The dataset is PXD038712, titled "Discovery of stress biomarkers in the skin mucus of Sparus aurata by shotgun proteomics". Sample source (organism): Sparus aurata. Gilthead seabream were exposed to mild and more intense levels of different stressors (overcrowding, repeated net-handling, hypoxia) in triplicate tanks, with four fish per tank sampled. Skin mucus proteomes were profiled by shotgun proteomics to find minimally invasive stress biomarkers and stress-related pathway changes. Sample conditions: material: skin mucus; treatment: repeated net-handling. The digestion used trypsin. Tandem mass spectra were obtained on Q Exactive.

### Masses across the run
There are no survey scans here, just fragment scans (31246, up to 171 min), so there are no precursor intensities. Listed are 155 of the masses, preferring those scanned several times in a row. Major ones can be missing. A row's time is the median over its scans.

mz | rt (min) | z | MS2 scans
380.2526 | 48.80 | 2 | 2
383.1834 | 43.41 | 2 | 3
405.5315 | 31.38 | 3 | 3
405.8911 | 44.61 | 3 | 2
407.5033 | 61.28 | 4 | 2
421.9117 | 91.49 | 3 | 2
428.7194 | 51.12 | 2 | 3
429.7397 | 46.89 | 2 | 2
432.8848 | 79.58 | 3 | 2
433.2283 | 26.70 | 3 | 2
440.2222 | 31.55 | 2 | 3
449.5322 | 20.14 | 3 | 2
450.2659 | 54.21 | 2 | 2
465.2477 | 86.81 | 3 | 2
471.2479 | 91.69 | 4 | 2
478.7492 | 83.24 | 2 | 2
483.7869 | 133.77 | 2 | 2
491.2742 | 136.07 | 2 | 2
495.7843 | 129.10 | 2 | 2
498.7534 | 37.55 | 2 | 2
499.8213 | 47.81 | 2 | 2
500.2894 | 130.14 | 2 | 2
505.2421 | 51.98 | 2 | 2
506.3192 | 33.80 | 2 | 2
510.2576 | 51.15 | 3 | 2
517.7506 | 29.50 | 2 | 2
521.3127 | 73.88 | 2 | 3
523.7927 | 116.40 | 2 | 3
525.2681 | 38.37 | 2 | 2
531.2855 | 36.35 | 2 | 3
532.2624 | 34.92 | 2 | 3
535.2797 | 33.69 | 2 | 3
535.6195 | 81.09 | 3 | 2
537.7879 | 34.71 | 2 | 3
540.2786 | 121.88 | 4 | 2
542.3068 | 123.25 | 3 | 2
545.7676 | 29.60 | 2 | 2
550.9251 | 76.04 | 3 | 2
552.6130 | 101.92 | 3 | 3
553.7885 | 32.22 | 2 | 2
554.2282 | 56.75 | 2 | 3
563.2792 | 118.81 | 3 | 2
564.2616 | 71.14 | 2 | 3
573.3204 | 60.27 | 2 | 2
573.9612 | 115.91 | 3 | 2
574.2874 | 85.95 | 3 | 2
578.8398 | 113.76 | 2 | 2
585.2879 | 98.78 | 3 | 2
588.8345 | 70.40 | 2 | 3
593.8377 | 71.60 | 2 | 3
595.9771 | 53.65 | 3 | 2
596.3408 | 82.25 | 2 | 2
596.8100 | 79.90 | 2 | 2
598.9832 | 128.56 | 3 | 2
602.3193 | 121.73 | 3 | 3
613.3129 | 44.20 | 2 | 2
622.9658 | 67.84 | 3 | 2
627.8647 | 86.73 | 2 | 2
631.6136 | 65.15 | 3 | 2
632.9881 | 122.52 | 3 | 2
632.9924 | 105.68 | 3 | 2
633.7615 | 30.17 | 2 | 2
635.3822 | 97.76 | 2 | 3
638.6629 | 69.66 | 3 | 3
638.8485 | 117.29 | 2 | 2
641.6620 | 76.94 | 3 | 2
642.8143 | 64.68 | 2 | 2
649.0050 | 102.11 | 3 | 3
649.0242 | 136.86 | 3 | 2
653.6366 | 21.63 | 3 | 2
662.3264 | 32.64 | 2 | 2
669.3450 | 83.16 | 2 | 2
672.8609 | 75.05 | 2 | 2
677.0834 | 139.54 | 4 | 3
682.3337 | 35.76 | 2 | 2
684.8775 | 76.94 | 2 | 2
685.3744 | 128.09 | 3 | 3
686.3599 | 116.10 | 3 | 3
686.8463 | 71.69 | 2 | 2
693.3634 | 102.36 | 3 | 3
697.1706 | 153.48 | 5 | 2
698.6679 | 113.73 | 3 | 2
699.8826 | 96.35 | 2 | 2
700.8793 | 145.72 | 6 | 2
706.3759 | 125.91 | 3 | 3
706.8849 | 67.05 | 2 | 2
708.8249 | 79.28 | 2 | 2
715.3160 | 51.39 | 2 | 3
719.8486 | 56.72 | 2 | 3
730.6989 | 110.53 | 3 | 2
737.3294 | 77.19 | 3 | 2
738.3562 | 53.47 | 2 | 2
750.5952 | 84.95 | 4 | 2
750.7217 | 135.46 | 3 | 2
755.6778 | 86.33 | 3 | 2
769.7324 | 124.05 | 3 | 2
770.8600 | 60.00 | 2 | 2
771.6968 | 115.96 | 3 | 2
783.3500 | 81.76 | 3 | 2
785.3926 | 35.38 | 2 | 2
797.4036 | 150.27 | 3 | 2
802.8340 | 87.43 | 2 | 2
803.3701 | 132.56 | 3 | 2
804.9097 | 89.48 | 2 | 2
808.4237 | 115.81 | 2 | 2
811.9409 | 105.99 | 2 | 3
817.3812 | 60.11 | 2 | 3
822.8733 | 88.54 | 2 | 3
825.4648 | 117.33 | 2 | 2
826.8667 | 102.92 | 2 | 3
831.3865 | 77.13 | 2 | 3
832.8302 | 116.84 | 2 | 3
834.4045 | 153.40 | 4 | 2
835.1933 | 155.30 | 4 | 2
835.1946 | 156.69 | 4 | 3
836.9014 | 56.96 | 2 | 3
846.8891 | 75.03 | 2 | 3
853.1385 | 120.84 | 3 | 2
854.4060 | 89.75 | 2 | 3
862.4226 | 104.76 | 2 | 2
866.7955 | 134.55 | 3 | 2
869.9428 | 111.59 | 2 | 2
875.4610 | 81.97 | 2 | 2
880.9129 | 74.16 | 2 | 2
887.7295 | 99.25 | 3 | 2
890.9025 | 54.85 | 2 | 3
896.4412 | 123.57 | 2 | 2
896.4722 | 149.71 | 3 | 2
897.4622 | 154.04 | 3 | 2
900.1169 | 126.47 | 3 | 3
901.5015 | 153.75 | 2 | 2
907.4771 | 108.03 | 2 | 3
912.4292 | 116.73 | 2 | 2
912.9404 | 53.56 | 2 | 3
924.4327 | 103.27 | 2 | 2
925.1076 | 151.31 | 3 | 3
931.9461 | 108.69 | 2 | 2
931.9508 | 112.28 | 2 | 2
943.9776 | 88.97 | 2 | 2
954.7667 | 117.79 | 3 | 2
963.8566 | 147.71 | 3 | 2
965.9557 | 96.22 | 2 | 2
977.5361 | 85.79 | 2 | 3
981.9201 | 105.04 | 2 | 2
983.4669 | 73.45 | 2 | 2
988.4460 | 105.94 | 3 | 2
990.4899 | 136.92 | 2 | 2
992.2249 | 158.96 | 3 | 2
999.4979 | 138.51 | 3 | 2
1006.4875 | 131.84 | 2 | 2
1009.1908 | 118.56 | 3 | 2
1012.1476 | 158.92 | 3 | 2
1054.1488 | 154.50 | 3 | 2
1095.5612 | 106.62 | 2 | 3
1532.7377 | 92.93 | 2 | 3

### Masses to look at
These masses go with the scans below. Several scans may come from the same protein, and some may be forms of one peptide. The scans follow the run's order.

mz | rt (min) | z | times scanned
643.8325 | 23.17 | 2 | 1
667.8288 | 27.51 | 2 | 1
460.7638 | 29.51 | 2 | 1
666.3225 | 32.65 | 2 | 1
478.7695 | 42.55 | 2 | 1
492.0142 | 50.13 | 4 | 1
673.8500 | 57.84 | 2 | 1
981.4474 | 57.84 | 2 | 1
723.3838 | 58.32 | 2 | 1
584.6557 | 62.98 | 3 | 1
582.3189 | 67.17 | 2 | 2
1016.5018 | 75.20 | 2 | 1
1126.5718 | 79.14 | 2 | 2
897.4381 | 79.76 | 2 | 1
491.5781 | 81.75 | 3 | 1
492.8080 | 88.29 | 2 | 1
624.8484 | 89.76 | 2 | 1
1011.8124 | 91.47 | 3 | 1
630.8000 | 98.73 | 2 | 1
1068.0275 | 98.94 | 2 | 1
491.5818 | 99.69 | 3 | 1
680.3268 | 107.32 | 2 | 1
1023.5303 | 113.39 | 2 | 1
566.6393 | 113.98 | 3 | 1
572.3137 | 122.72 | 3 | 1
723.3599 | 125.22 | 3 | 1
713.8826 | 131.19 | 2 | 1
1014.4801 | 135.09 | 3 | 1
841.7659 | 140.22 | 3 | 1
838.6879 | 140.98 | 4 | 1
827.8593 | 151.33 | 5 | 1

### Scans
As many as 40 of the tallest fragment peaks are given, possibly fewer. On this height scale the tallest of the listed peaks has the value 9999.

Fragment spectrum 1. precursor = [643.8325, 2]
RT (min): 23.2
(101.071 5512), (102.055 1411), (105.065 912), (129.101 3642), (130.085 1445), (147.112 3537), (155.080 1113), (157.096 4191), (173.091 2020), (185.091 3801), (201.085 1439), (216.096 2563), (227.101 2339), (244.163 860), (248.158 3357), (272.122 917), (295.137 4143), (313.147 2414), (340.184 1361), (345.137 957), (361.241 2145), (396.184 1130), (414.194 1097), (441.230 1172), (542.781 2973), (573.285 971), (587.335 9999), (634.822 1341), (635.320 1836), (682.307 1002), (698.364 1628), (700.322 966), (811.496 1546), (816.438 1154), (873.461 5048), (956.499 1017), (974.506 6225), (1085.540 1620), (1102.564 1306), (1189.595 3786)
Rank 1: PSQEVQQELTK (99%)
Annotation:
| m/z | ion |
|---|---|
| 147.11 | y_1 |
| 248.16 | y_2 |
| 361.24 | y_3 |
| 974.51 | y_8 |
| 1102.56 | y_9 |
| 1189.60 | y_10 |
| 185.09 | b_2 |
| 313.15 | b_3 |
| 129.10 | y_1-H2O |
| 130.09 | y_1-NH3 |
| 956.50 | y_8-H2O |
| 1085.54 | y_9-NH3 |
| 542.78 | y_9-H2O²⁺ |
| 295.14 | b_3-H2O |
| 157.10 | a_2 |
| 634.82 | prec-H2O²⁺ |
| 635.32 | prec-NH3²⁺ |
| 216.10 | internal SQ |
| 345.14 | internal SQE |
| 101.07 | imm(Q) |
| 102.06 | imm(E) |

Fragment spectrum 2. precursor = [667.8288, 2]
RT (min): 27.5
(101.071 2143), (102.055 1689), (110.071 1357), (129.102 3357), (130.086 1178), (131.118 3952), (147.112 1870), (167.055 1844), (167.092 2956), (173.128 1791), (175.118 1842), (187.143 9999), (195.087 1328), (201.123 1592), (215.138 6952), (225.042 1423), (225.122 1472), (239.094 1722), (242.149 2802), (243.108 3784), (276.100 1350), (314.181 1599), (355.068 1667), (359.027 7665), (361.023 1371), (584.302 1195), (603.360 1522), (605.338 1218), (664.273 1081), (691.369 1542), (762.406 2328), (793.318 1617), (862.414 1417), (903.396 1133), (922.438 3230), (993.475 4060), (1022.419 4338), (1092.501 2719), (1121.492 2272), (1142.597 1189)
Rank 1: AGNVAC[Carbamidomethyl]ATSTGGIR (90%)
Annotation:
| m/z | ion |
|---|---|
| 175.12 | y_1 |
| 691.37 | y_7 |
| 762.41 | y_8 |
| 922.44 | y_9 |
| 993.48 | y_10 |
| 243.11 | b_3 |
| 101.07 | a_2 |

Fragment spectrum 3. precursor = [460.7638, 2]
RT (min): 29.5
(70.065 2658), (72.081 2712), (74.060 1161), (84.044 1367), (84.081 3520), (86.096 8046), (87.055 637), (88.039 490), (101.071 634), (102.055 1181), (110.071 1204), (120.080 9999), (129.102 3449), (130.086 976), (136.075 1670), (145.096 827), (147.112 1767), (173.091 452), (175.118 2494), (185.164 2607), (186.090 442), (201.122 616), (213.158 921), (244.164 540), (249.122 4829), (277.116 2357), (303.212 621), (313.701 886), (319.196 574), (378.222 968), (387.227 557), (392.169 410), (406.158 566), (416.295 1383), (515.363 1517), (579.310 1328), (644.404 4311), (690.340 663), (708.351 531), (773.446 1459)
Rank 1: FEEVLKR (99%)
Annotation:
| m/z | ion |
|---|---|
| 175.12 | y_1 |
| 303.21 | y_2 |
| 416.30 | y_3 |
| 515.36 | y_4 |
| 644.40 | y_5 |
| 773.45 | y_6 |
| 387.23 | y_6²⁺ |
| 277.12 | b_2 |
| 406.16 | b_3 |
| 313.70 | y_5-H2O²⁺ |
| 378.22 | y_6-H2O²⁺ |
| 249.12 | a_2 |
| 185.16 | internal VL-CO |
| 213.16 | internal VL |
| 72.08 | imm(V) |
| 84.04 | imm(E-H2O) |
| 84.08 | imm(K-NH3) |
| 86.10 | imm(L/I) |
| 102.06 | imm(E) |
| 120.08 | imm(F) |

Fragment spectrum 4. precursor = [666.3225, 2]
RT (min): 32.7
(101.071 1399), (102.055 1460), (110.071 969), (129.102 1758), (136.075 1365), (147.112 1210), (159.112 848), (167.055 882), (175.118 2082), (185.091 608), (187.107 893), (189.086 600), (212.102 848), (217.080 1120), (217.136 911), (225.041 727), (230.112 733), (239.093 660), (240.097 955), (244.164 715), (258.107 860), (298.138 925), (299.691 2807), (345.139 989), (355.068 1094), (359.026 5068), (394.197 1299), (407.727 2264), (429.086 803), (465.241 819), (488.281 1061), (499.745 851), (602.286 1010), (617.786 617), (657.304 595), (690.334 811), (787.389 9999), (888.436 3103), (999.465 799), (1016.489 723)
Rank 1: VSEQTPSDELAR (99%)
Annotation:
| m/z | ion |
|---|---|
| 175.12 | y_1 |
| 488.28 | y_4 |
| 690.33 | y_6 |
| 787.39 | y_7 |
| 394.20 | y_7²⁺ |
| 888.44 | y_8 |
| 1016.49 | y_9 |
| 187.11 | b_2 |
| 999.47 | y_9-NH3 |
| 499.75 | y_9-H2O²⁺ |
| 298.14 | b_3-H2O |
| 159.11 | a_2 |
| 185.09 | internal PS |
| 189.09 | internal SE-CO |
| 212.10 | internal QT-H2O |
| 217.08 | internal SE |
| 230.11 | internal QT |
| 240.10 | internal EQ-H2O |
| 258.11 | internal EQ |
| 345.14 | internal SEQ |
| 101.07 | imm(Q) |
| 102.06 | imm(E) |

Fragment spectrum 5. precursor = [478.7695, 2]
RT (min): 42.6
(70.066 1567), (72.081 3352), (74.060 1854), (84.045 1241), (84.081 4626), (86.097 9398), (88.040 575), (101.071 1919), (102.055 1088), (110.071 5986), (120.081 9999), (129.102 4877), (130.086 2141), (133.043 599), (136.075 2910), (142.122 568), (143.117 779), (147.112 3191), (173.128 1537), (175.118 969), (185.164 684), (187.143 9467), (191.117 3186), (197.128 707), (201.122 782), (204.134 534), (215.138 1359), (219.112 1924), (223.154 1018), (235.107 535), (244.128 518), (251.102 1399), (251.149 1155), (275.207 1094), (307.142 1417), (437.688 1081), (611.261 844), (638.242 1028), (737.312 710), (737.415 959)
Rank 1: HLINFQGK (90%)
Annotation:
| m/z | ion |
|---|---|
| 147.11 | y_1 |
| 204.13 | y_2 |
| 251.15 | b_2 |
| 129.10 | y_1-H2O |
| 130.09 | y_1-NH3 |
| 223.15 | a_2 |
| 84.05 | imm(Q-NH3) |
| 84.08 | imm(K-NH3) |
| 86.10 | imm(L/I) |
| 101.07 | imm(Q) |
| 110.07 | imm(H) |
| 120.08 | imm(F) |

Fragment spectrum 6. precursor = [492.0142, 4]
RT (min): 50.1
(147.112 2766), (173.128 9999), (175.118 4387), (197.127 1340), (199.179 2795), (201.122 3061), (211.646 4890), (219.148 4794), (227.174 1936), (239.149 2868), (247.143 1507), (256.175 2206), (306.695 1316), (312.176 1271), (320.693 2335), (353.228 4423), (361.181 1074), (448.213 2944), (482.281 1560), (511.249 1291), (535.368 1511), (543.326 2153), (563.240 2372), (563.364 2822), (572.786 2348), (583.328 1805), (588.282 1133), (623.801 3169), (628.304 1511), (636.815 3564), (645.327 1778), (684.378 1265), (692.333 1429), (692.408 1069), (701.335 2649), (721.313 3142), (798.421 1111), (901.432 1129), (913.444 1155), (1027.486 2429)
Rank 1: no confident match

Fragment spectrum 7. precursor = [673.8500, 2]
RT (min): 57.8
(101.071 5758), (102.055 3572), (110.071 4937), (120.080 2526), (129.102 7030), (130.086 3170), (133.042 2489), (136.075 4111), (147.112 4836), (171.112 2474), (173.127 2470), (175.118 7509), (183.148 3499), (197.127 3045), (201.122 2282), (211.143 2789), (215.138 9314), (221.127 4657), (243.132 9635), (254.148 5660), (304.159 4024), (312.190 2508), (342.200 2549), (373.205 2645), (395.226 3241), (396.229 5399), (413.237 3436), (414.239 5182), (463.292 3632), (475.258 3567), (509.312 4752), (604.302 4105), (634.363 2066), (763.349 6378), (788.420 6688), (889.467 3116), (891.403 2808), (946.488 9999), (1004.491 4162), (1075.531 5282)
Rank 1: ASLEGTLAETQAR (99%)
Annotation:
| m/z | ion |
|---|---|
| 175.12 | y_1 |
| 475.26 | y_4 |
| 604.30 | y_5 |
| 788.42 | y_7 |
| 889.47 | y_8 |
| 946.49 | y_9 |
| 1075.53 | y_10 |
| 254.15 | b_3-H2O |
| 101.07 | imm(Q) |
| 102.06 | imm(E) |

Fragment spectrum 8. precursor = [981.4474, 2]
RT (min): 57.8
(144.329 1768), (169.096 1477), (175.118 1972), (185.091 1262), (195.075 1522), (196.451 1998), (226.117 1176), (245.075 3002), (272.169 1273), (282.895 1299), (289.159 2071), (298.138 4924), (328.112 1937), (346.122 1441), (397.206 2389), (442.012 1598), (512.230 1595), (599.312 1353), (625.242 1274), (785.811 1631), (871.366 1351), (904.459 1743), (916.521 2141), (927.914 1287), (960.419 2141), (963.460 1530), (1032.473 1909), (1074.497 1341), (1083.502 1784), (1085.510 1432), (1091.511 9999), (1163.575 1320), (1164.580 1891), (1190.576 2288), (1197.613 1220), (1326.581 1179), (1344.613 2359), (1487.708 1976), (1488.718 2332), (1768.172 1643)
Rank 1: ETDEPAEVPTNTSSKDEL (60%)
Annotation:
| m/z | ion |
|---|---|
| 1091.51 | y_10 |
| 1190.58 | y_11 |
| 1487.71 | y_14 |
| 346.12 | b_3 |
| 871.37 | b_8 |
| 1074.50 | y_10-NH3 |
| 328.11 | b_3-H2O |
| 625.24 | b_6-H2O |
| 298.14 | internal EPA |
| 397.21 | internal PAEV |
| 1488.72 | y_14 13C |

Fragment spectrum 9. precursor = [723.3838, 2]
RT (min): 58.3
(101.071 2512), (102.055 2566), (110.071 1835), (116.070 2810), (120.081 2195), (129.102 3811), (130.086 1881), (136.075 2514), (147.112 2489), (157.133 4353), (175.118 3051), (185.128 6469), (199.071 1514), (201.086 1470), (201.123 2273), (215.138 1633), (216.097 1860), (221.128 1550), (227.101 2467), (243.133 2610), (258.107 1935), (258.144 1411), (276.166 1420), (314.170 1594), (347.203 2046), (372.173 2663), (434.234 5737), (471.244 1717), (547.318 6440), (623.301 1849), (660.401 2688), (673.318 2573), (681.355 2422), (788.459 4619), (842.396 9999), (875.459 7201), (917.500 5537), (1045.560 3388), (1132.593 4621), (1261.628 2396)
Rank 1: LAESQEQILSATR (99%)
Annotation:
| m/z | ion |
|---|---|
| 175.12 | y_1 |
| 276.17 | y_2 |
| 347.20 | y_3 |
| 434.23 | y_4 |
| 547.32 | y_5 |
| 660.40 | y_6 |
| 788.46 | y_7 |
| 917.50 | y_8 |
| 1045.56 | y_9 |
| 1132.59 | y_10 |
| 1261.63 | y_11 |
| 185.13 | b_2 |
| 314.17 | b_3 |
| 157.13 | a_2 |
| 201.09 | internal AE |
| 201.12 | internal LS |
| 216.10 | internal SQ |
| 258.11 | internal QE |
| 101.07 | imm(Q) |
| 102.06 | imm(E) |

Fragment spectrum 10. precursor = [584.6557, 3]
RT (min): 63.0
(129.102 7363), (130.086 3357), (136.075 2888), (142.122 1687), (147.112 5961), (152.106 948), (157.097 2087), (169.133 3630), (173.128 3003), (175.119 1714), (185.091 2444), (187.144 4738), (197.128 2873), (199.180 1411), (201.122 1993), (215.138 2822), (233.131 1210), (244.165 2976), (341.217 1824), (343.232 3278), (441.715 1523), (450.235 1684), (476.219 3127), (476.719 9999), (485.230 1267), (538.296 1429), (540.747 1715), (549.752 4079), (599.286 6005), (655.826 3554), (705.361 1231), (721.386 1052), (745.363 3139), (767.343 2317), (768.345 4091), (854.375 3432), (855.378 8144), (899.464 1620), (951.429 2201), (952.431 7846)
Rank 1: RTC[Carbamidomethyl]VVEHSEVLVPVK (99%)
Annotation:
| m/z | ion |
|---|---|
| 147.11 | y_1 |
| 343.23 | y_3 |
| 745.36 | b_6 |
| 441.72 | b_7²⁺ |
| 485.23 | b_8²⁺ |
| 549.75 | b_9²⁺ |
| 599.29 | b_10²⁺ |
| 655.83 | b_11²⁺ |
| 705.36 | b_12²⁺ |
| 129.10 | y_1-H2O |
| 130.09 | y_1-NH3 |
| 952.43 | b_8-NH3 |
| 476.72 | b_8-NH3²⁺ |
| 540.75 | b_9-H2O²⁺ |
| 169.13 | internal VP-CO |
| 197.13 | internal VP |

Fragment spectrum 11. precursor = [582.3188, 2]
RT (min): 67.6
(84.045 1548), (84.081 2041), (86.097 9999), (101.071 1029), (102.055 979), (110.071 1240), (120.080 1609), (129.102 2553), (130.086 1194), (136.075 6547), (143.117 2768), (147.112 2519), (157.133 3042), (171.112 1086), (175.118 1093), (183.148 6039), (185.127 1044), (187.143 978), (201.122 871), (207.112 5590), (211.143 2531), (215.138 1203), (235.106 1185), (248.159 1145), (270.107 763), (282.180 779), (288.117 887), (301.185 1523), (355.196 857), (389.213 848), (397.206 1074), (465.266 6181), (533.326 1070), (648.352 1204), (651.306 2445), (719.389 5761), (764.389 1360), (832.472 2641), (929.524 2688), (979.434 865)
Rank 1: AYPLADATLTK (99%)
Annotation:
| m/z | ion |
|---|---|
| 147.11 | y_1 |
| 248.16 | y_2 |
| 533.33 | y_5 |
| 648.35 | y_6 |
| 719.39 | y_7 |
| 832.47 | y_8 |
| 929.52 | y_9 |
| 465.27 | y_9²⁺ |
| 235.11 | b_2 |
| 129.10 | y_1-H2O |
| 130.09 | y_1-NH3 |
| 207.11 | a_2 |
| 157.13 | internal LA-CO |
| 183.15 | internal PL-CO |
| 185.13 | internal LA |
| 187.14 | internal TL-CO |
| 211.14 | internal PL |
| 215.14 | internal TL |
| 270.11 | internal DAT-H2O |
| 282.18 | internal PLA |
| 288.12 | internal DAT |
| 397.21 | internal PLAD |
| 84.08 | imm(K-NH3) |
| 86.10 | imm(L/I) |
| 136.08 | imm(Y) |

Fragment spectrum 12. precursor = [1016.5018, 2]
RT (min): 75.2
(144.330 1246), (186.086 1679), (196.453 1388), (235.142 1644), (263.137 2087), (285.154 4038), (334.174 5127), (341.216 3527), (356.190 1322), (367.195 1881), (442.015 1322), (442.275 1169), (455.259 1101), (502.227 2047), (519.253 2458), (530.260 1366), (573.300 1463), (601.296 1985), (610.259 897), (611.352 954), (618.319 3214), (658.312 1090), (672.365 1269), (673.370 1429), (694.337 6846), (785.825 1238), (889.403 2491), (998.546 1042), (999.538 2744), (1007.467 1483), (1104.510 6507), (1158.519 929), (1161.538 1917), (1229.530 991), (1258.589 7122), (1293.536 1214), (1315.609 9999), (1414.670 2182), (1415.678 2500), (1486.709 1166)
Rank 1: VYAVNAVGPGPPSEPTEGYK (99%)
Annotation:
| m/z | ion |
|---|---|
| 367.20 | y_3 |
| 694.34 | y_6 |
| 1007.47 | y_9 |
| 1104.51 | y_10 |
| 1161.54 | y_11 |
| 1258.59 | y_12 |
| 1315.61 | y_13 |
| 658.31 | y_13²⁺ |
| 1414.67 | y_14 |
| 263.14 | b_2 |
| 334.17 | b_3 |
| 618.32 | b_6 |
| 530.26 | b_5-NH3 |
| 601.30 | b_6-NH3 |
| 235.14 | a_2 |
| 186.09 | internal NA |
| 285.15 | internal AVN |
| 356.19 | internal AVNA |
| 1415.68 | y_14 13C |

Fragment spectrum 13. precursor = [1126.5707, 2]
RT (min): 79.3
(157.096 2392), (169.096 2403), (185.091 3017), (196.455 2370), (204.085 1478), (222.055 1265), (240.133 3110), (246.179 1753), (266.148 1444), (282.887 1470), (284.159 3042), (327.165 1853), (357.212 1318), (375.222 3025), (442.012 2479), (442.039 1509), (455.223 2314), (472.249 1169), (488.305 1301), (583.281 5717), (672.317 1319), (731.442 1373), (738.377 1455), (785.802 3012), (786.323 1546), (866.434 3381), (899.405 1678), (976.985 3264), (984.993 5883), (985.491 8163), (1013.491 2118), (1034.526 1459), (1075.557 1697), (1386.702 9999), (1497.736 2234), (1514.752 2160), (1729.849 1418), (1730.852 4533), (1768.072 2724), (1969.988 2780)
Rank 1: SPVPAASQQPSQSEQELIEVK (90%)
Annotation:
| m/z | ion |
|---|---|
| 246.18 | y_2 |
| 375.22 | y_3 |
| 488.31 | y_4 |
| 1386.70 | y_12 |
| 1514.75 | y_13 |
| 1729.85 | y_15 |
| 984.99 | y_18²⁺ |
| 1034.53 | y_19²⁺ |
| 185.09 | b_2 |
| 284.16 | b_3 |
| 738.38 | b_8 |
| 866.43 | b_9 |
| 357.21 | y_3-H2O |
| 1497.74 | y_13-NH3 |
| 266.15 | b_3-H2O |
| 157.10 | a_2 |
| 169.10 | internal PA |
| 240.13 | internal PAA |
| 327.17 | internal PAAS |
| 455.22 | internal PAASQ |
| 583.28 | internal PAASQQ |
| 985.49 | y_18²⁺ 13C |

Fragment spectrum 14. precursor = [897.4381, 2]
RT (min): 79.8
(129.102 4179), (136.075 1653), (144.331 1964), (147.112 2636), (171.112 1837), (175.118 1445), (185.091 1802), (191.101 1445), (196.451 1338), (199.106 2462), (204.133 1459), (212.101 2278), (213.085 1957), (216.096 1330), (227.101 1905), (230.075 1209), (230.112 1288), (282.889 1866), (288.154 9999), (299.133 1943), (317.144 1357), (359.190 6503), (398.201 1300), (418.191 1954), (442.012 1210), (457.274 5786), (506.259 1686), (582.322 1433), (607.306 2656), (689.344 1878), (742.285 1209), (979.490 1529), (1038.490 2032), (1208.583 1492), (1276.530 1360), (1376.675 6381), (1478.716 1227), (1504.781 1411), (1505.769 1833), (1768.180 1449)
Rank 1: TSQTPATQQMITFPDK (90%); or TQSTPATQQMITFPDK (5%)
These differ by one swap of neighbours.
Annotation, taking the likeliest candidate:
| m/z | ion |
|---|---|
| 147.11 | y_1 |
| 359.19 | y_3 |
| 506.26 | y_4 |
| 607.31 | y_5 |
| 979.49 | y_8 |
| 1208.58 | y_10 |
| 1376.68 | y_12 |
| 317.14 | b_3 |
| 418.19 | b_4 |
| 129.10 | y_1-H2O |
| 299.13 | b_3-H2O |
| 398.20 | internal QTPA |

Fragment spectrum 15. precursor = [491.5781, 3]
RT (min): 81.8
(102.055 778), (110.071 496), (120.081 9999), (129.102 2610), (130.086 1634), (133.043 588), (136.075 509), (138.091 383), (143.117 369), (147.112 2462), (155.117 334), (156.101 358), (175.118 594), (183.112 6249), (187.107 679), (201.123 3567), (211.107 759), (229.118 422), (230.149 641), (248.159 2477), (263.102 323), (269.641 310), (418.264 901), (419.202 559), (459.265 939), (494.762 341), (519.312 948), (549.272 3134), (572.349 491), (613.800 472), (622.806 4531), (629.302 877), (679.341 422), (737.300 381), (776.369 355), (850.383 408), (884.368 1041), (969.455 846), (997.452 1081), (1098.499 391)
Rank 1: EVFDRFC[Carbamidomethyl]TGLTK (99%)
Annotation:
| m/z | ion |
|---|---|
| 147.11 | y_1 |
| 248.16 | y_2 |
| 418.26 | y_4 |
| 519.31 | y_5 |
| 679.34 | y_6 |
| 549.27 | y_9²⁺ |
| 622.81 | y_10²⁺ |
| 229.12 | b_2 |
| 129.10 | y_1-H2O |
| 130.09 | y_1-NH3 |
| 230.15 | y_2-H2O |
| 613.80 | y_10-H2O²⁺ |
| 211.11 | b_2-H2O |
| 629.30 | b_5-H2O |
| 776.37 | b_6-H2O |
| 102.06 | a_1 |
| 201.12 | a_2 |
| 263.10 | internal FD |
| 419.20 | internal FDR |
| 120.08 | imm(F) |
| 133.04 | imm(C(cam)) |

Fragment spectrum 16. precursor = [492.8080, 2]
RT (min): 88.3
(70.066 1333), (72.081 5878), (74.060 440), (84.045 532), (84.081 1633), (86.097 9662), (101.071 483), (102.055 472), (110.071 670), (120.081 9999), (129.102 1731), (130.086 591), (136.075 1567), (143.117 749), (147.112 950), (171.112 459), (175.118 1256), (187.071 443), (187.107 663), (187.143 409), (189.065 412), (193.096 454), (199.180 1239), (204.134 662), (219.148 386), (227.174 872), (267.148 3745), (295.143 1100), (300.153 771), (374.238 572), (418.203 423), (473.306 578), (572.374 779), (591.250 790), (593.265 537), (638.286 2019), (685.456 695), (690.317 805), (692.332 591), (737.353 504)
Rank 1: ADILVVGIGK (99%)
Annotation:
| m/z | ion |
|---|---|
| 147.11 | y_1 |
| 204.13 | y_2 |
| 374.24 | y_4 |
| 473.31 | y_5 |
| 572.37 | y_6 |
| 685.46 | y_7 |
| 187.07 | b_2 |
| 300.15 | b_3 |
| 129.10 | y_1-H2O |
| 130.09 | y_1-NH3 |
| 187.11 | y_2-NH3 |
| 72.08 | imm(V) |
| 84.08 | imm(K-NH3) |
| 86.10 | imm(L/I) |

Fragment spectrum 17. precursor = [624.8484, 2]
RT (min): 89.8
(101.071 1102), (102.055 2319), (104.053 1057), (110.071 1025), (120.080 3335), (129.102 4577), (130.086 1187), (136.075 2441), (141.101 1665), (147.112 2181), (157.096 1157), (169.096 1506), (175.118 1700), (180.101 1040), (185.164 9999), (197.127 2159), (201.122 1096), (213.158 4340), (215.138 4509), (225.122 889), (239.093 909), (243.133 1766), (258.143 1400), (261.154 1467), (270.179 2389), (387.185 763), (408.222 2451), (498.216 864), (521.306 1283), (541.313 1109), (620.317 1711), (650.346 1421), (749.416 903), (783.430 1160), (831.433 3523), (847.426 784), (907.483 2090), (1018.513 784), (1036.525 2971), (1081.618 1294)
Rank 1: VLEGTVEIFNK (99%)
Annotation:
| m/z | ion |
|---|---|
| 147.11 | y_1 |
| 261.15 | y_2 |
| 408.22 | y_3 |
| 521.31 | y_4 |
| 650.35 | y_5 |
| 749.42 | y_6 |
| 907.48 | y_8 |
| 1036.53 | y_9 |
| 213.16 | b_2 |
| 129.10 | y_1-H2O |
| 130.09 | y_1-NH3 |
| 1018.51 | y_9-H2O |
| 185.16 | a_2 |
| 201.12 | internal TV |
| 215.14 | internal LE-CO |
| 225.12 | internal LE-H2O |
| 243.13 | internal LE |
| 258.14 | internal GTV |
| 387.19 | internal EGTV |
| 102.06 | imm(E) |
| 120.08 | imm(F) |

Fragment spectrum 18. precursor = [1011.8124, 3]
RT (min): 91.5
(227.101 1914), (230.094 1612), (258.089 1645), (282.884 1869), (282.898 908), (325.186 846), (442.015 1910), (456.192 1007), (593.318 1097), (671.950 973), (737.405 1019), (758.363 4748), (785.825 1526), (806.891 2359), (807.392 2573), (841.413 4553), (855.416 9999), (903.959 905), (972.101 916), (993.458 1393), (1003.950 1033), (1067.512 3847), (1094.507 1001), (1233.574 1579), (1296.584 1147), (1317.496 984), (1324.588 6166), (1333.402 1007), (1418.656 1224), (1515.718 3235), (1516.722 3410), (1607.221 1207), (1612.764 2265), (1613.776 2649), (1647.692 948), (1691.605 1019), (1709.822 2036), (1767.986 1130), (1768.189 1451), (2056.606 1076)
Rank 1: HLGLGFSEPEPC[Carbamidomethyl]PPPPVQSQTETTDANK (90%)
Annotation:
| m/z | ion |
|---|---|
| 1418.66 | y_13 |
| 1515.72 | y_14 |
| 758.36 | y_14²⁺ |
| 1612.76 | y_15 |
| 806.89 | y_15²⁺ |
| 1709.82 | y_16 |
| 855.42 | y_16²⁺ |
| 841.41 | b_8 |
| 1067.51 | b_10 |
| 1324.59 | b_12 |
| 227.10 | internal EP |
| 230.09 | internal PC[Carbamidomethyl]-CO |
| 258.09 | internal PC[Carbamidomethyl] |
| 325.19 | internal PVQ |
| 807.39 | y_15²⁺ 13C |
| 1516.72 | y_14 13C |
| 1613.78 | y_15 13C |

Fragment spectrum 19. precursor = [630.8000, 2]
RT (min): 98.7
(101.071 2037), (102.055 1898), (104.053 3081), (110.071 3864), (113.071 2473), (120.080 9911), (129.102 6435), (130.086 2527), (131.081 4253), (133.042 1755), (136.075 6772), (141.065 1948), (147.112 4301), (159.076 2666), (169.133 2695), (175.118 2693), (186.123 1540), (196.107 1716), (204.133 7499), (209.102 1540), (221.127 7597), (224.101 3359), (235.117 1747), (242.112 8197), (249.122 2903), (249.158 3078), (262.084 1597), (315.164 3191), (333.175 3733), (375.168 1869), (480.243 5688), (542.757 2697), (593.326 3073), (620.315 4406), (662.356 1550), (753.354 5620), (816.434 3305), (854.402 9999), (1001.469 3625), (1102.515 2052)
Rank 1: GTTFTC[Carbamidomethyl]LFEGK (99%)
Annotation:
| m/z | ion |
|---|---|
| 147.11 | y_1 |
| 204.13 | y_2 |
| 333.18 | y_3 |
| 480.24 | y_4 |
| 593.33 | y_5 |
| 753.35 | y_6 |
| 854.40 | y_7 |
| 1001.47 | y_8 |
| 1102.52 | y_9 |
| 159.08 | b_2 |
| 129.10 | y_1-H2O |
| 130.09 | y_1-NH3 |
| 186.12 | y_2-H2O |
| 315.16 | y_3-H2O |
| 542.76 | y_9-H2O²⁺ |
| 141.07 | b_2-H2O |
| 242.11 | b_3-H2O |
| 131.08 | a_2 |
| 221.13 | internal TF-CO |
| 249.12 | internal TF |
| 262.08 | internal TC[Carbamidomethyl] |
| 375.17 | internal TC[Carbamidomethyl]L |
| 102.06 | imm(E) |
| 120.08 | imm(F) |
| 133.04 | imm(C(cam)) |

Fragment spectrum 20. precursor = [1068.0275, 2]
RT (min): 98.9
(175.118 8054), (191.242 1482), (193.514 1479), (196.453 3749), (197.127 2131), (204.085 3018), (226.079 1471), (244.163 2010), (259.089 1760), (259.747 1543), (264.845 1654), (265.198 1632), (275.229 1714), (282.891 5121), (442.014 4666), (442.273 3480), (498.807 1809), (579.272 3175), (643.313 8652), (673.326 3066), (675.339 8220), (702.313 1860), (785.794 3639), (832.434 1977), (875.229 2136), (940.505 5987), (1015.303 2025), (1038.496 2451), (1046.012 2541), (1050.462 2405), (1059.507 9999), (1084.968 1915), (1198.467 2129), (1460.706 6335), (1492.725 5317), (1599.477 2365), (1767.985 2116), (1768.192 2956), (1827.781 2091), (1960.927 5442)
Rank 1: RGTGGVDTAAVGGVFDISNADR (60%)
Annotation:
| m/z | ion |
|---|---|
| 175.12 | y_1 |
| 675.34 | y_6 |
| 1492.73 | y_15 |
| 643.31 | b_7 |
| 1460.71 | b_16 |
| 1960.93 | b_21 |
| 1059.51 | prec-NH3²⁺ |

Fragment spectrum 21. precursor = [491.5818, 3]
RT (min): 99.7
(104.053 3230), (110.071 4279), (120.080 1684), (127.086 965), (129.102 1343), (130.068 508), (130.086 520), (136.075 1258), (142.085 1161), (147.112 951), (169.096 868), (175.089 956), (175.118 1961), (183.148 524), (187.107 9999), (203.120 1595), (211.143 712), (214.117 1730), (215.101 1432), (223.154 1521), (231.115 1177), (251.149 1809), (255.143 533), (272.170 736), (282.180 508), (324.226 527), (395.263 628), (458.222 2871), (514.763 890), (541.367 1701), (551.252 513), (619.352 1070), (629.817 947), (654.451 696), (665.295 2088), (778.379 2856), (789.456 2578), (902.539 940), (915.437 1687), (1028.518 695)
Rank 1: DVMVLHINNFDR (99%)
Annotation:
| m/z | ion |
|---|---|
| 175.12 | y_1 |
| 551.25 | y_4 |
| 665.30 | y_5 |
| 778.38 | y_6 |
| 915.44 | y_7 |
| 458.22 | y_7²⁺ |
| 1028.52 | y_8 |
| 514.76 | y_8²⁺ |
| 629.82 | y_10²⁺ |
| 215.10 | b_2 |
| 187.11 | a_2 |
| 203.12 | internal VM-CO |
| 223.15 | internal LH-CO |
| 231.12 | internal VM |
| 251.15 | internal LH |
| 104.05 | imm(M) |
| 110.07 | imm(H) |
| 120.08 | imm(F) |

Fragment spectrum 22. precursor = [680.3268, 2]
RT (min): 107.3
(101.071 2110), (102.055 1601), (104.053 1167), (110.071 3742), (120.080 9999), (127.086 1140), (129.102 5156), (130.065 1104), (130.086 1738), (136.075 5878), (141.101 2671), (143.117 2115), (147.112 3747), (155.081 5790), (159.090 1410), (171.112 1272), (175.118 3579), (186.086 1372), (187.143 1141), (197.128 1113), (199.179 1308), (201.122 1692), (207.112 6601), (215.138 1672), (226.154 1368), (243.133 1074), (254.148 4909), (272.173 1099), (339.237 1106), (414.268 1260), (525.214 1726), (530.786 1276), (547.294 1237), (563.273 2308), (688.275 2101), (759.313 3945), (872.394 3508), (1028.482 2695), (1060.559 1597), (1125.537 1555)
Rank 1: SFPGVLAYC[Carbamidomethyl]MSK (99%)
Annotation:
| m/z | ion |
|---|---|
| 147.11 | y_1 |
| 525.21 | y_4 |
| 688.28 | y_5 |
| 759.31 | y_6 |
| 872.39 | y_7 |
| 1028.48 | y_9 |
| 1125.54 | y_10 |
| 563.27 | y_10²⁺ |
| 129.10 | y_1-H2O |
| 130.09 | y_1-NH3 |
| 207.11 | a_2 |
| 127.09 | internal PG-CO |
| 155.08 | internal PG |
| 254.15 | internal PGV |
| 104.05 | imm(M) |
| 120.08 | imm(F) |
| 136.08 | imm(Y) |

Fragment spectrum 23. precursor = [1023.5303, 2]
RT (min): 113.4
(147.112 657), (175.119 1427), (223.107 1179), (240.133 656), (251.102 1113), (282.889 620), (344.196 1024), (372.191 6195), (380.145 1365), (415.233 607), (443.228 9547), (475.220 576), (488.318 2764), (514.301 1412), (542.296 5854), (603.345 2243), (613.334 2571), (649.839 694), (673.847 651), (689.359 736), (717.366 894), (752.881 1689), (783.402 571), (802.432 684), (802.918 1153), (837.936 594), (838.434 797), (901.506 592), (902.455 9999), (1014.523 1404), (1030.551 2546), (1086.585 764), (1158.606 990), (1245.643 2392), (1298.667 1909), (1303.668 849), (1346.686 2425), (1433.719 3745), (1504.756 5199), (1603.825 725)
Rank 1: [Gln->pyro-Glu]-QFLAVASTSQKPSDDVLTR (99%)
Annotation:
| m/z | ion |
|---|---|
| 175.12 | y_1 |
| 488.32 | y_4 |
| 603.35 | y_5 |
| 902.46 | y_8 |
| 1030.55 | y_9 |
| 1158.61 | y_10 |
| 1245.64 | y_11 |
| 1346.69 | y_12 |
| 673.85 | y_12²⁺ |
| 1433.72 | y_13 |
| 717.37 | y_13²⁺ |
| 1504.76 | y_14 |
| 752.88 | y_14²⁺ |
| 1603.83 | y_15 |
| 837.94 | y_16²⁺ |
| 372.19 | b_3 |
| 443.23 | b_4 |
| 542.30 | b_5 |
| 613.33 | b_6 |
| 783.40 | b_8-H2O |
| 344.20 | a_3 |
| 415.23 | a_4 |
| 514.30 | a_5 |
| 1014.52 | prec-H2O²⁺ |
| 838.43 | y_16²⁺ 13C |

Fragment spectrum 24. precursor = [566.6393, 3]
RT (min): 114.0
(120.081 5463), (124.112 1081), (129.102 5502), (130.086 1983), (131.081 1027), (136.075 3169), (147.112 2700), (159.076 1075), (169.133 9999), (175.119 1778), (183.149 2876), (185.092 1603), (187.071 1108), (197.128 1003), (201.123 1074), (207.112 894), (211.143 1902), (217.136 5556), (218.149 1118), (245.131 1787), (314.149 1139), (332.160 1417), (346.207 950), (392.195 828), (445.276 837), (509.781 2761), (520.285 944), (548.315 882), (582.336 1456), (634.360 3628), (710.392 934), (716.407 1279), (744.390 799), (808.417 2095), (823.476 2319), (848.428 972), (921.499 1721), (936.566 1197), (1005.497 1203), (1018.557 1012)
Rank 1: LMADPSFILQHVQAK (99%)
Annotation:
| m/z | ion |
|---|---|
| 147.11 | y_1 |
| 218.15 | y_2 |
| 346.21 | y_3 |
| 445.28 | y_4 |
| 582.34 | y_5 |
| 710.39 | y_6 |
| 823.48 | y_7 |
| 936.57 | y_8 |
| 634.36 | y_11²⁺ |
| 245.13 | b_2 |
| 129.10 | y_1-H2O |
| 130.09 | y_1-NH3 |
| 201.12 | y_2-NH3 |
| 217.14 | a_2 |
| 314.15 | internal PSF-H2O |
| 332.16 | internal PSF |
| 120.08 | imm(F) |

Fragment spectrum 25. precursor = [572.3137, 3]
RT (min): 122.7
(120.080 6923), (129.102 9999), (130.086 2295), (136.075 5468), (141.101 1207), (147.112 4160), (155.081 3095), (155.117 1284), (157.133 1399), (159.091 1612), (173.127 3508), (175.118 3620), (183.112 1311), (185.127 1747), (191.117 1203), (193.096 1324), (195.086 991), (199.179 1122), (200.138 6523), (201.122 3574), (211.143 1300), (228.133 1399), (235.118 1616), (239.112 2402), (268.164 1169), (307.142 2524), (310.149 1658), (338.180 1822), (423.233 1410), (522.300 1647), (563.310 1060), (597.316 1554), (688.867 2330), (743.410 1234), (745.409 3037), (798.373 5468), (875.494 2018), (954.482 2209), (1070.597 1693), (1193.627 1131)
Rank 1: THAIVPGLKPFSEYR (99%)
Annotation:
| m/z | ion |
|---|---|
| 175.12 | y_1 |
| 338.18 | y_2 |
| 798.37 | y_6 |
| 1193.63 | y_10 |
| 597.32 | y_10²⁺ |
| 239.11 | b_2 |
| 310.15 | b_3 |
| 423.23 | b_4 |
| 522.30 | b_5 |
| 268.16 | internal PGL |
| 120.08 | imm(F) |
| 136.08 | imm(Y) |

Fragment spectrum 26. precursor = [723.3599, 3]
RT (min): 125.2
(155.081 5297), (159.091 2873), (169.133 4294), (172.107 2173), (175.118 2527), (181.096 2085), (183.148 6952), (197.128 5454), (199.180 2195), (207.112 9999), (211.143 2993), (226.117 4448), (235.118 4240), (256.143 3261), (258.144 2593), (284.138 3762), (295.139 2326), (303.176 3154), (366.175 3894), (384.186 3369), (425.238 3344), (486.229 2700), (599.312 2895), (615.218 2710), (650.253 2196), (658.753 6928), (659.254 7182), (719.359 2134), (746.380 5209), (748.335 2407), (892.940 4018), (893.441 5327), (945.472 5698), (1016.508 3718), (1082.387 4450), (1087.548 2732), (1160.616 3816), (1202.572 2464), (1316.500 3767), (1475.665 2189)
Rank 1: TGPGAPVLDSADAAAQFIDSHK (90%)
Annotation:
| m/z | ion |
|---|---|
| 486.23 | y_4 |
| 599.31 | y_5 |
| 746.38 | y_6 |
| 945.47 | y_8 |
| 1016.51 | y_9 |
| 1087.55 | y_10 |
| 1202.57 | y_11 |
| 1475.67 | y_14 |
| 892.94 | y_17²⁺ |
| 384.19 | b_5 |
| 295.14 | b_4-H2O |
| 366.18 | b_5-H2O |
| 226.12 | internal PGA |
| 425.24 | internal PVLD |
| 893.44 | y_17²⁺ 13C |

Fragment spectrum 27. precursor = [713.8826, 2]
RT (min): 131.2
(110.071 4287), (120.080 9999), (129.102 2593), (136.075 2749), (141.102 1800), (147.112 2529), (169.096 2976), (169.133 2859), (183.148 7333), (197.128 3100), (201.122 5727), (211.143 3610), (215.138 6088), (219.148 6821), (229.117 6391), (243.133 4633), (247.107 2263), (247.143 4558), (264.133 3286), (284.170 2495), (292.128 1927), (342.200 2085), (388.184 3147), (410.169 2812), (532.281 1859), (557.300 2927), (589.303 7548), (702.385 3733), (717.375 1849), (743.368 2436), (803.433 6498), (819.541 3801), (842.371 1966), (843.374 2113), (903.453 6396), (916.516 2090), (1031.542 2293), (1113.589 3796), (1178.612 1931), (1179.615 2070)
Rank 1: ELAPIWEQLAEK (90%)
Annotation:
| m/z | ion |
|---|---|
| 147.11 | y_1 |
| 717.38 | y_6 |
| 903.45 | y_7 |
| 1113.59 | y_9 |
| 557.30 | y_9²⁺ |
| 243.13 | b_2 |
| 129.10 | y_1-H2O |
| 215.14 | a_2 |

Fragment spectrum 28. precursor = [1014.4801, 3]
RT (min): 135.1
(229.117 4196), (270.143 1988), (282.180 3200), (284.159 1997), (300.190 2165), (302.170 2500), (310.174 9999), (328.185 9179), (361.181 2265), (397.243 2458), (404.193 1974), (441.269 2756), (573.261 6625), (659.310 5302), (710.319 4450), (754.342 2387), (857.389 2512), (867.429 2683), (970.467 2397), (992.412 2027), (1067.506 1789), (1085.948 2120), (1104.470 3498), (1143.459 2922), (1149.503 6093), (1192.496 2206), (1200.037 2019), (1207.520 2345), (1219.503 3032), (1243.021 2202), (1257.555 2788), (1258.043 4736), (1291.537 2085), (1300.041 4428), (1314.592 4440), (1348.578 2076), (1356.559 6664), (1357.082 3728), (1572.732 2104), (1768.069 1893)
Rank 1: VSTPSTTSDLTTMFSNNSTVLFHPDGER (60%)
Annotation:
| m/z | ion |
|---|---|
| 361.18 | y_3 |
| 573.26 | y_5 |
| 710.32 | y_6 |
| 857.39 | y_7 |
| 970.47 | y_8 |
| 1572.73 | y_14 |
| 270.14 | b_3-H2O |

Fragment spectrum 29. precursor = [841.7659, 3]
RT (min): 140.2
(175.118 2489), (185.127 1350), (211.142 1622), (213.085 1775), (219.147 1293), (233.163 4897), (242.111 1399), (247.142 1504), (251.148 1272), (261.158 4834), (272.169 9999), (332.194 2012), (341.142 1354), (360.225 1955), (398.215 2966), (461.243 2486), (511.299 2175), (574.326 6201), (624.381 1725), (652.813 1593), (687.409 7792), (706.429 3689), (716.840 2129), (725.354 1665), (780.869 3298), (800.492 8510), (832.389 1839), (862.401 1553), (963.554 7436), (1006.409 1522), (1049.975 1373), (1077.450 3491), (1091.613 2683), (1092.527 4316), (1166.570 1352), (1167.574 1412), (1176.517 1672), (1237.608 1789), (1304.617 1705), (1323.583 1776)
Rank 1: FIHLLHSEDPDQQYLILNTAR (90%)
Annotation:
| m/z | ion |
|---|---|
| 175.12 | y_1 |
| 461.24 | y_4 |
| 574.33 | y_5 |
| 687.41 | y_6 |
| 800.49 | y_7 |
| 963.55 | y_8 |
| 1091.61 | y_9 |
| 261.16 | b_2 |
| 398.22 | b_3 |
| 511.30 | b_4 |
| 624.38 | b_5 |
| 1304.62 | b_11 |
| 652.81 | b_11²⁺ |
| 716.84 | b_12²⁺ |
| 780.87 | b_13²⁺ |
| 862.40 | b_14²⁺ |
| 1166.57 | b_20-NH3²⁺ |
| 233.16 | a_2 |
| 213.09 | internal DP |
| 251.15 | internal IH |
| 341.14 | internal PDQ |

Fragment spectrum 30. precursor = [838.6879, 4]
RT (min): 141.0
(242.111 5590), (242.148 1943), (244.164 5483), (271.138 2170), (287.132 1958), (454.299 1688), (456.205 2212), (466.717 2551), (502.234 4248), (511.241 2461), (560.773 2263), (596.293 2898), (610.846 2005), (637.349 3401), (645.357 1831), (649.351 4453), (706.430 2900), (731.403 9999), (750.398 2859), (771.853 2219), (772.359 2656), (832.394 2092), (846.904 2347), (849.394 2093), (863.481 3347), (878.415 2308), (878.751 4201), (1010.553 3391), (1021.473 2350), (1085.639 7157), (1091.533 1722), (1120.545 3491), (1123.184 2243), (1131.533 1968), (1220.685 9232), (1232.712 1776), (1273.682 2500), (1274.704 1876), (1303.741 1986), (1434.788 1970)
Rank 1: AAQHQANQTAVAAQAAATAAAMAFPHGVLQPLPK (90%)
Annotation:
| m/z | ion |
|---|---|
| 244.16 | y_2 |
| 454.30 | y_4 |
| 1085.64 | y_10 |
| 1232.71 | y_11 |
| 1303.74 | y_12 |
| 1434.79 | y_13 |
| 271.14 | b_3 |
| 849.39 | b_8 |
| 1021.47 | b_10 |
| 511.24 | b_10²⁺ |
| 1120.55 | b_11 |
| 560.77 | b_11²⁺ |
| 596.29 | b_12²⁺ |
| 466.72 | b_9-H2O²⁺ |
| 502.23 | b_10-H2O²⁺ |
| 242.15 | internal AVA |

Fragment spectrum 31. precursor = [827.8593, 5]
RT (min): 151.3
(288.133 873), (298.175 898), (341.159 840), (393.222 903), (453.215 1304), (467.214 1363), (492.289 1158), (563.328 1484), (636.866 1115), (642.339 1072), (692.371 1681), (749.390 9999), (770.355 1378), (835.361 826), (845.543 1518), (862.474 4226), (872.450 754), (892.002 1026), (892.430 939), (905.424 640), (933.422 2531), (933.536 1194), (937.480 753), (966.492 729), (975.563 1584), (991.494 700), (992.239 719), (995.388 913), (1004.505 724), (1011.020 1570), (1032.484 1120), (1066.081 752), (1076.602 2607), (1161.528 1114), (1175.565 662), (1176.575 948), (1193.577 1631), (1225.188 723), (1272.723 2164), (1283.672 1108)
Rank 1: VMDRPGNYVEPTIITGLAHDALIVHTETFVPILYVLK (60%)
Annotation:
| m/z | ion |
|---|---|
| 845.54 | y_7 |
| 1225.19 | y_22²⁺ |
| 992.24 | y_27³⁺ |
| 770.36 | b_7 |
| 933.42 | b_8 |
| 467.21 | b_8²⁺ |
| 1032.48 | b_9 |
| 1161.53 | b_10 |
| 905.42 | a_8 |

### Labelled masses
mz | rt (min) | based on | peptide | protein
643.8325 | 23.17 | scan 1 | PSQEVQQELTK | TPR
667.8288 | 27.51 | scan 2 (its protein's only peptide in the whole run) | AGNVAC[Carbamidomethyl]ATSTGGIR | si:dkey-103j14.5 (rests on one peptide)
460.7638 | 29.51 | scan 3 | FEEVLKR | CKB
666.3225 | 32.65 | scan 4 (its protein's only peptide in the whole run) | VSEQTPSDELAR | KDF1 (or a close relative) (rests on one peptide)
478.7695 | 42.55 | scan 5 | HLINFQGK | Neural cell adhesion molecule L1-like protein (A0A671VY04)
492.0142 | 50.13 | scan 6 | unassigned | -
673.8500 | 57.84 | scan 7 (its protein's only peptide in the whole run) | ASLEGTLAETQAR | krt98 (or a close relative) (rests on one peptide)
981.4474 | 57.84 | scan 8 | ETDEPAEVPTNTSSKDEL (uncertain) | Protein disulfide-isomerase (A0A671XCS0), if the peptide is right
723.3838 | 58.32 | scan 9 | LAESQEQILSATR | TPR
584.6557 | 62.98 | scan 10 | RTC[Carbamidomethyl]VVEHSEVLVPVK | Ig-like domain-containing protein (A0A671USN8)
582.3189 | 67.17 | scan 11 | AYPLADATLTK | SNU13
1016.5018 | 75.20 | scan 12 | VYAVNAVGPGPPSEPTEGYK | Neural cell adhesion molecule L1-like protein (A0A671VY04)
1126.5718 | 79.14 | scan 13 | SPVPAASQQPSQSEQELIEVK | TPR
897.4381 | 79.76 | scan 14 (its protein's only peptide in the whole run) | TSQTPATQQMITFPDK | SMARCC2 (rests on one peptide)
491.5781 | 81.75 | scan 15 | EVFDRFC[Carbamidomethyl]TGLTK | CKB
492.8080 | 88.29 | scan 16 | ADILVVGIGK | MTHFD1
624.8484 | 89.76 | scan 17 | VLEGTVEIFNK | VPS35
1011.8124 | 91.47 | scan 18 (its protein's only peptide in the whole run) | HLGLGFSEPEPC[Carbamidomethyl]PPPPVQSQTETTDANK | C11orf58 (rests on one peptide)
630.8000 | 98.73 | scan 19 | GTTFTC[Carbamidomethyl]LFEGK | Ig-like domain-containing protein (A0A671USN8)
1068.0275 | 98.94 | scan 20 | RGTGGVDTAAVGGVFDISNADR (uncertain) | CKB, if the peptide is right
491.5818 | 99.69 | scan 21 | DVMVLHINNFDR | Protein disulfide-isomerase (A0A671XCS0)
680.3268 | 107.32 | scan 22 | SFPGVLAYC[Carbamidomethyl]MSK | Zgc:101858 (A0A671XMP5)
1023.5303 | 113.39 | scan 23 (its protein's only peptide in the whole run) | [Gln->pyro-Glu]-QFLAVASTSQKPSDDVLTR | CAP1 (rests on one peptide)
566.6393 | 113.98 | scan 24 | LMADPSFILQHVQAK | Uncharacterized LOC115587419 (A0A671W5H9)
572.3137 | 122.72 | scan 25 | THAIVPGLKPFSEYR | Neural cell adhesion molecule L1-like protein (A0A671VY04)
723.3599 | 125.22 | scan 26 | TGPGAPVLDSADAAAQFIDSHK | Protein disulfide-isomerase (A0A671XCS0)
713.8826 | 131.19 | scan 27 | ELAPIWEQLAEK | Protein disulfide-isomerase (A0A671XCS0)
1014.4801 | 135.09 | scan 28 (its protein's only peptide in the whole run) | VSTPSTTSDLTTMFSNNSTVLFHPDGER (uncertain) | bcl10, if the peptide is right (rests on one peptide)
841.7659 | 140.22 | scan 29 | FIHLLHSEDPDQQYLILNTAR | VPS35
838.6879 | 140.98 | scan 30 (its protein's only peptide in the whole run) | AAQHQANQTAVAAQAAATAAAMAFPHGVLQPLPK | MBNL2 (rests on one peptide)
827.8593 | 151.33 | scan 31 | VMDRPGNYVEPTIITGLAHDALIVHTETFVPILYVLK (uncertain) | ALDH7A1, if the peptide is right

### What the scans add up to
- Scans 1, 9 and 13: 3 peptides of Translocated promoter region, nuclear basket protein (TPR, A0A671VJL2). These scans cover residues 61-73, 884-904 and 1433-1443 of its 2072 residues.
- Scans 3 and 15: 2 peptides of creatine kinase (CKB, A0A671XBG1). These scans cover residues 248-259 and 308-314 of its 381 residues. Scan 20 may belong here too.
- Scans 5, 12 and 25: 3 peptides of Neural cell adhesion molecule L1-like protein (LOC115585484, A0A671VY04). These scans cover residues 97-104, 691-710 and 880-894 of its 1286 residues.
- Scans 10 and 19: 2 peptides of Ig-like domain-containing protein (A0A671USN8). These scans cover residues 321-331 and 432-446 of its 582 residues.
- Scans 17 and 29: 2 peptides of Vacuolar protein sorting-associated protein 35 (VPS35, A0A671U9A4). These scans cover residues 374-384 and 496-516 of its 798 residues.
- Scans 21, 26 and 27: 3 peptides of Protein disulfide-isomerase (LOC115582785, A0A671XCS0). These scans cover residues 72-83, 180-201 and 439-450 of its 605 residues. Scan 8 may belong here too.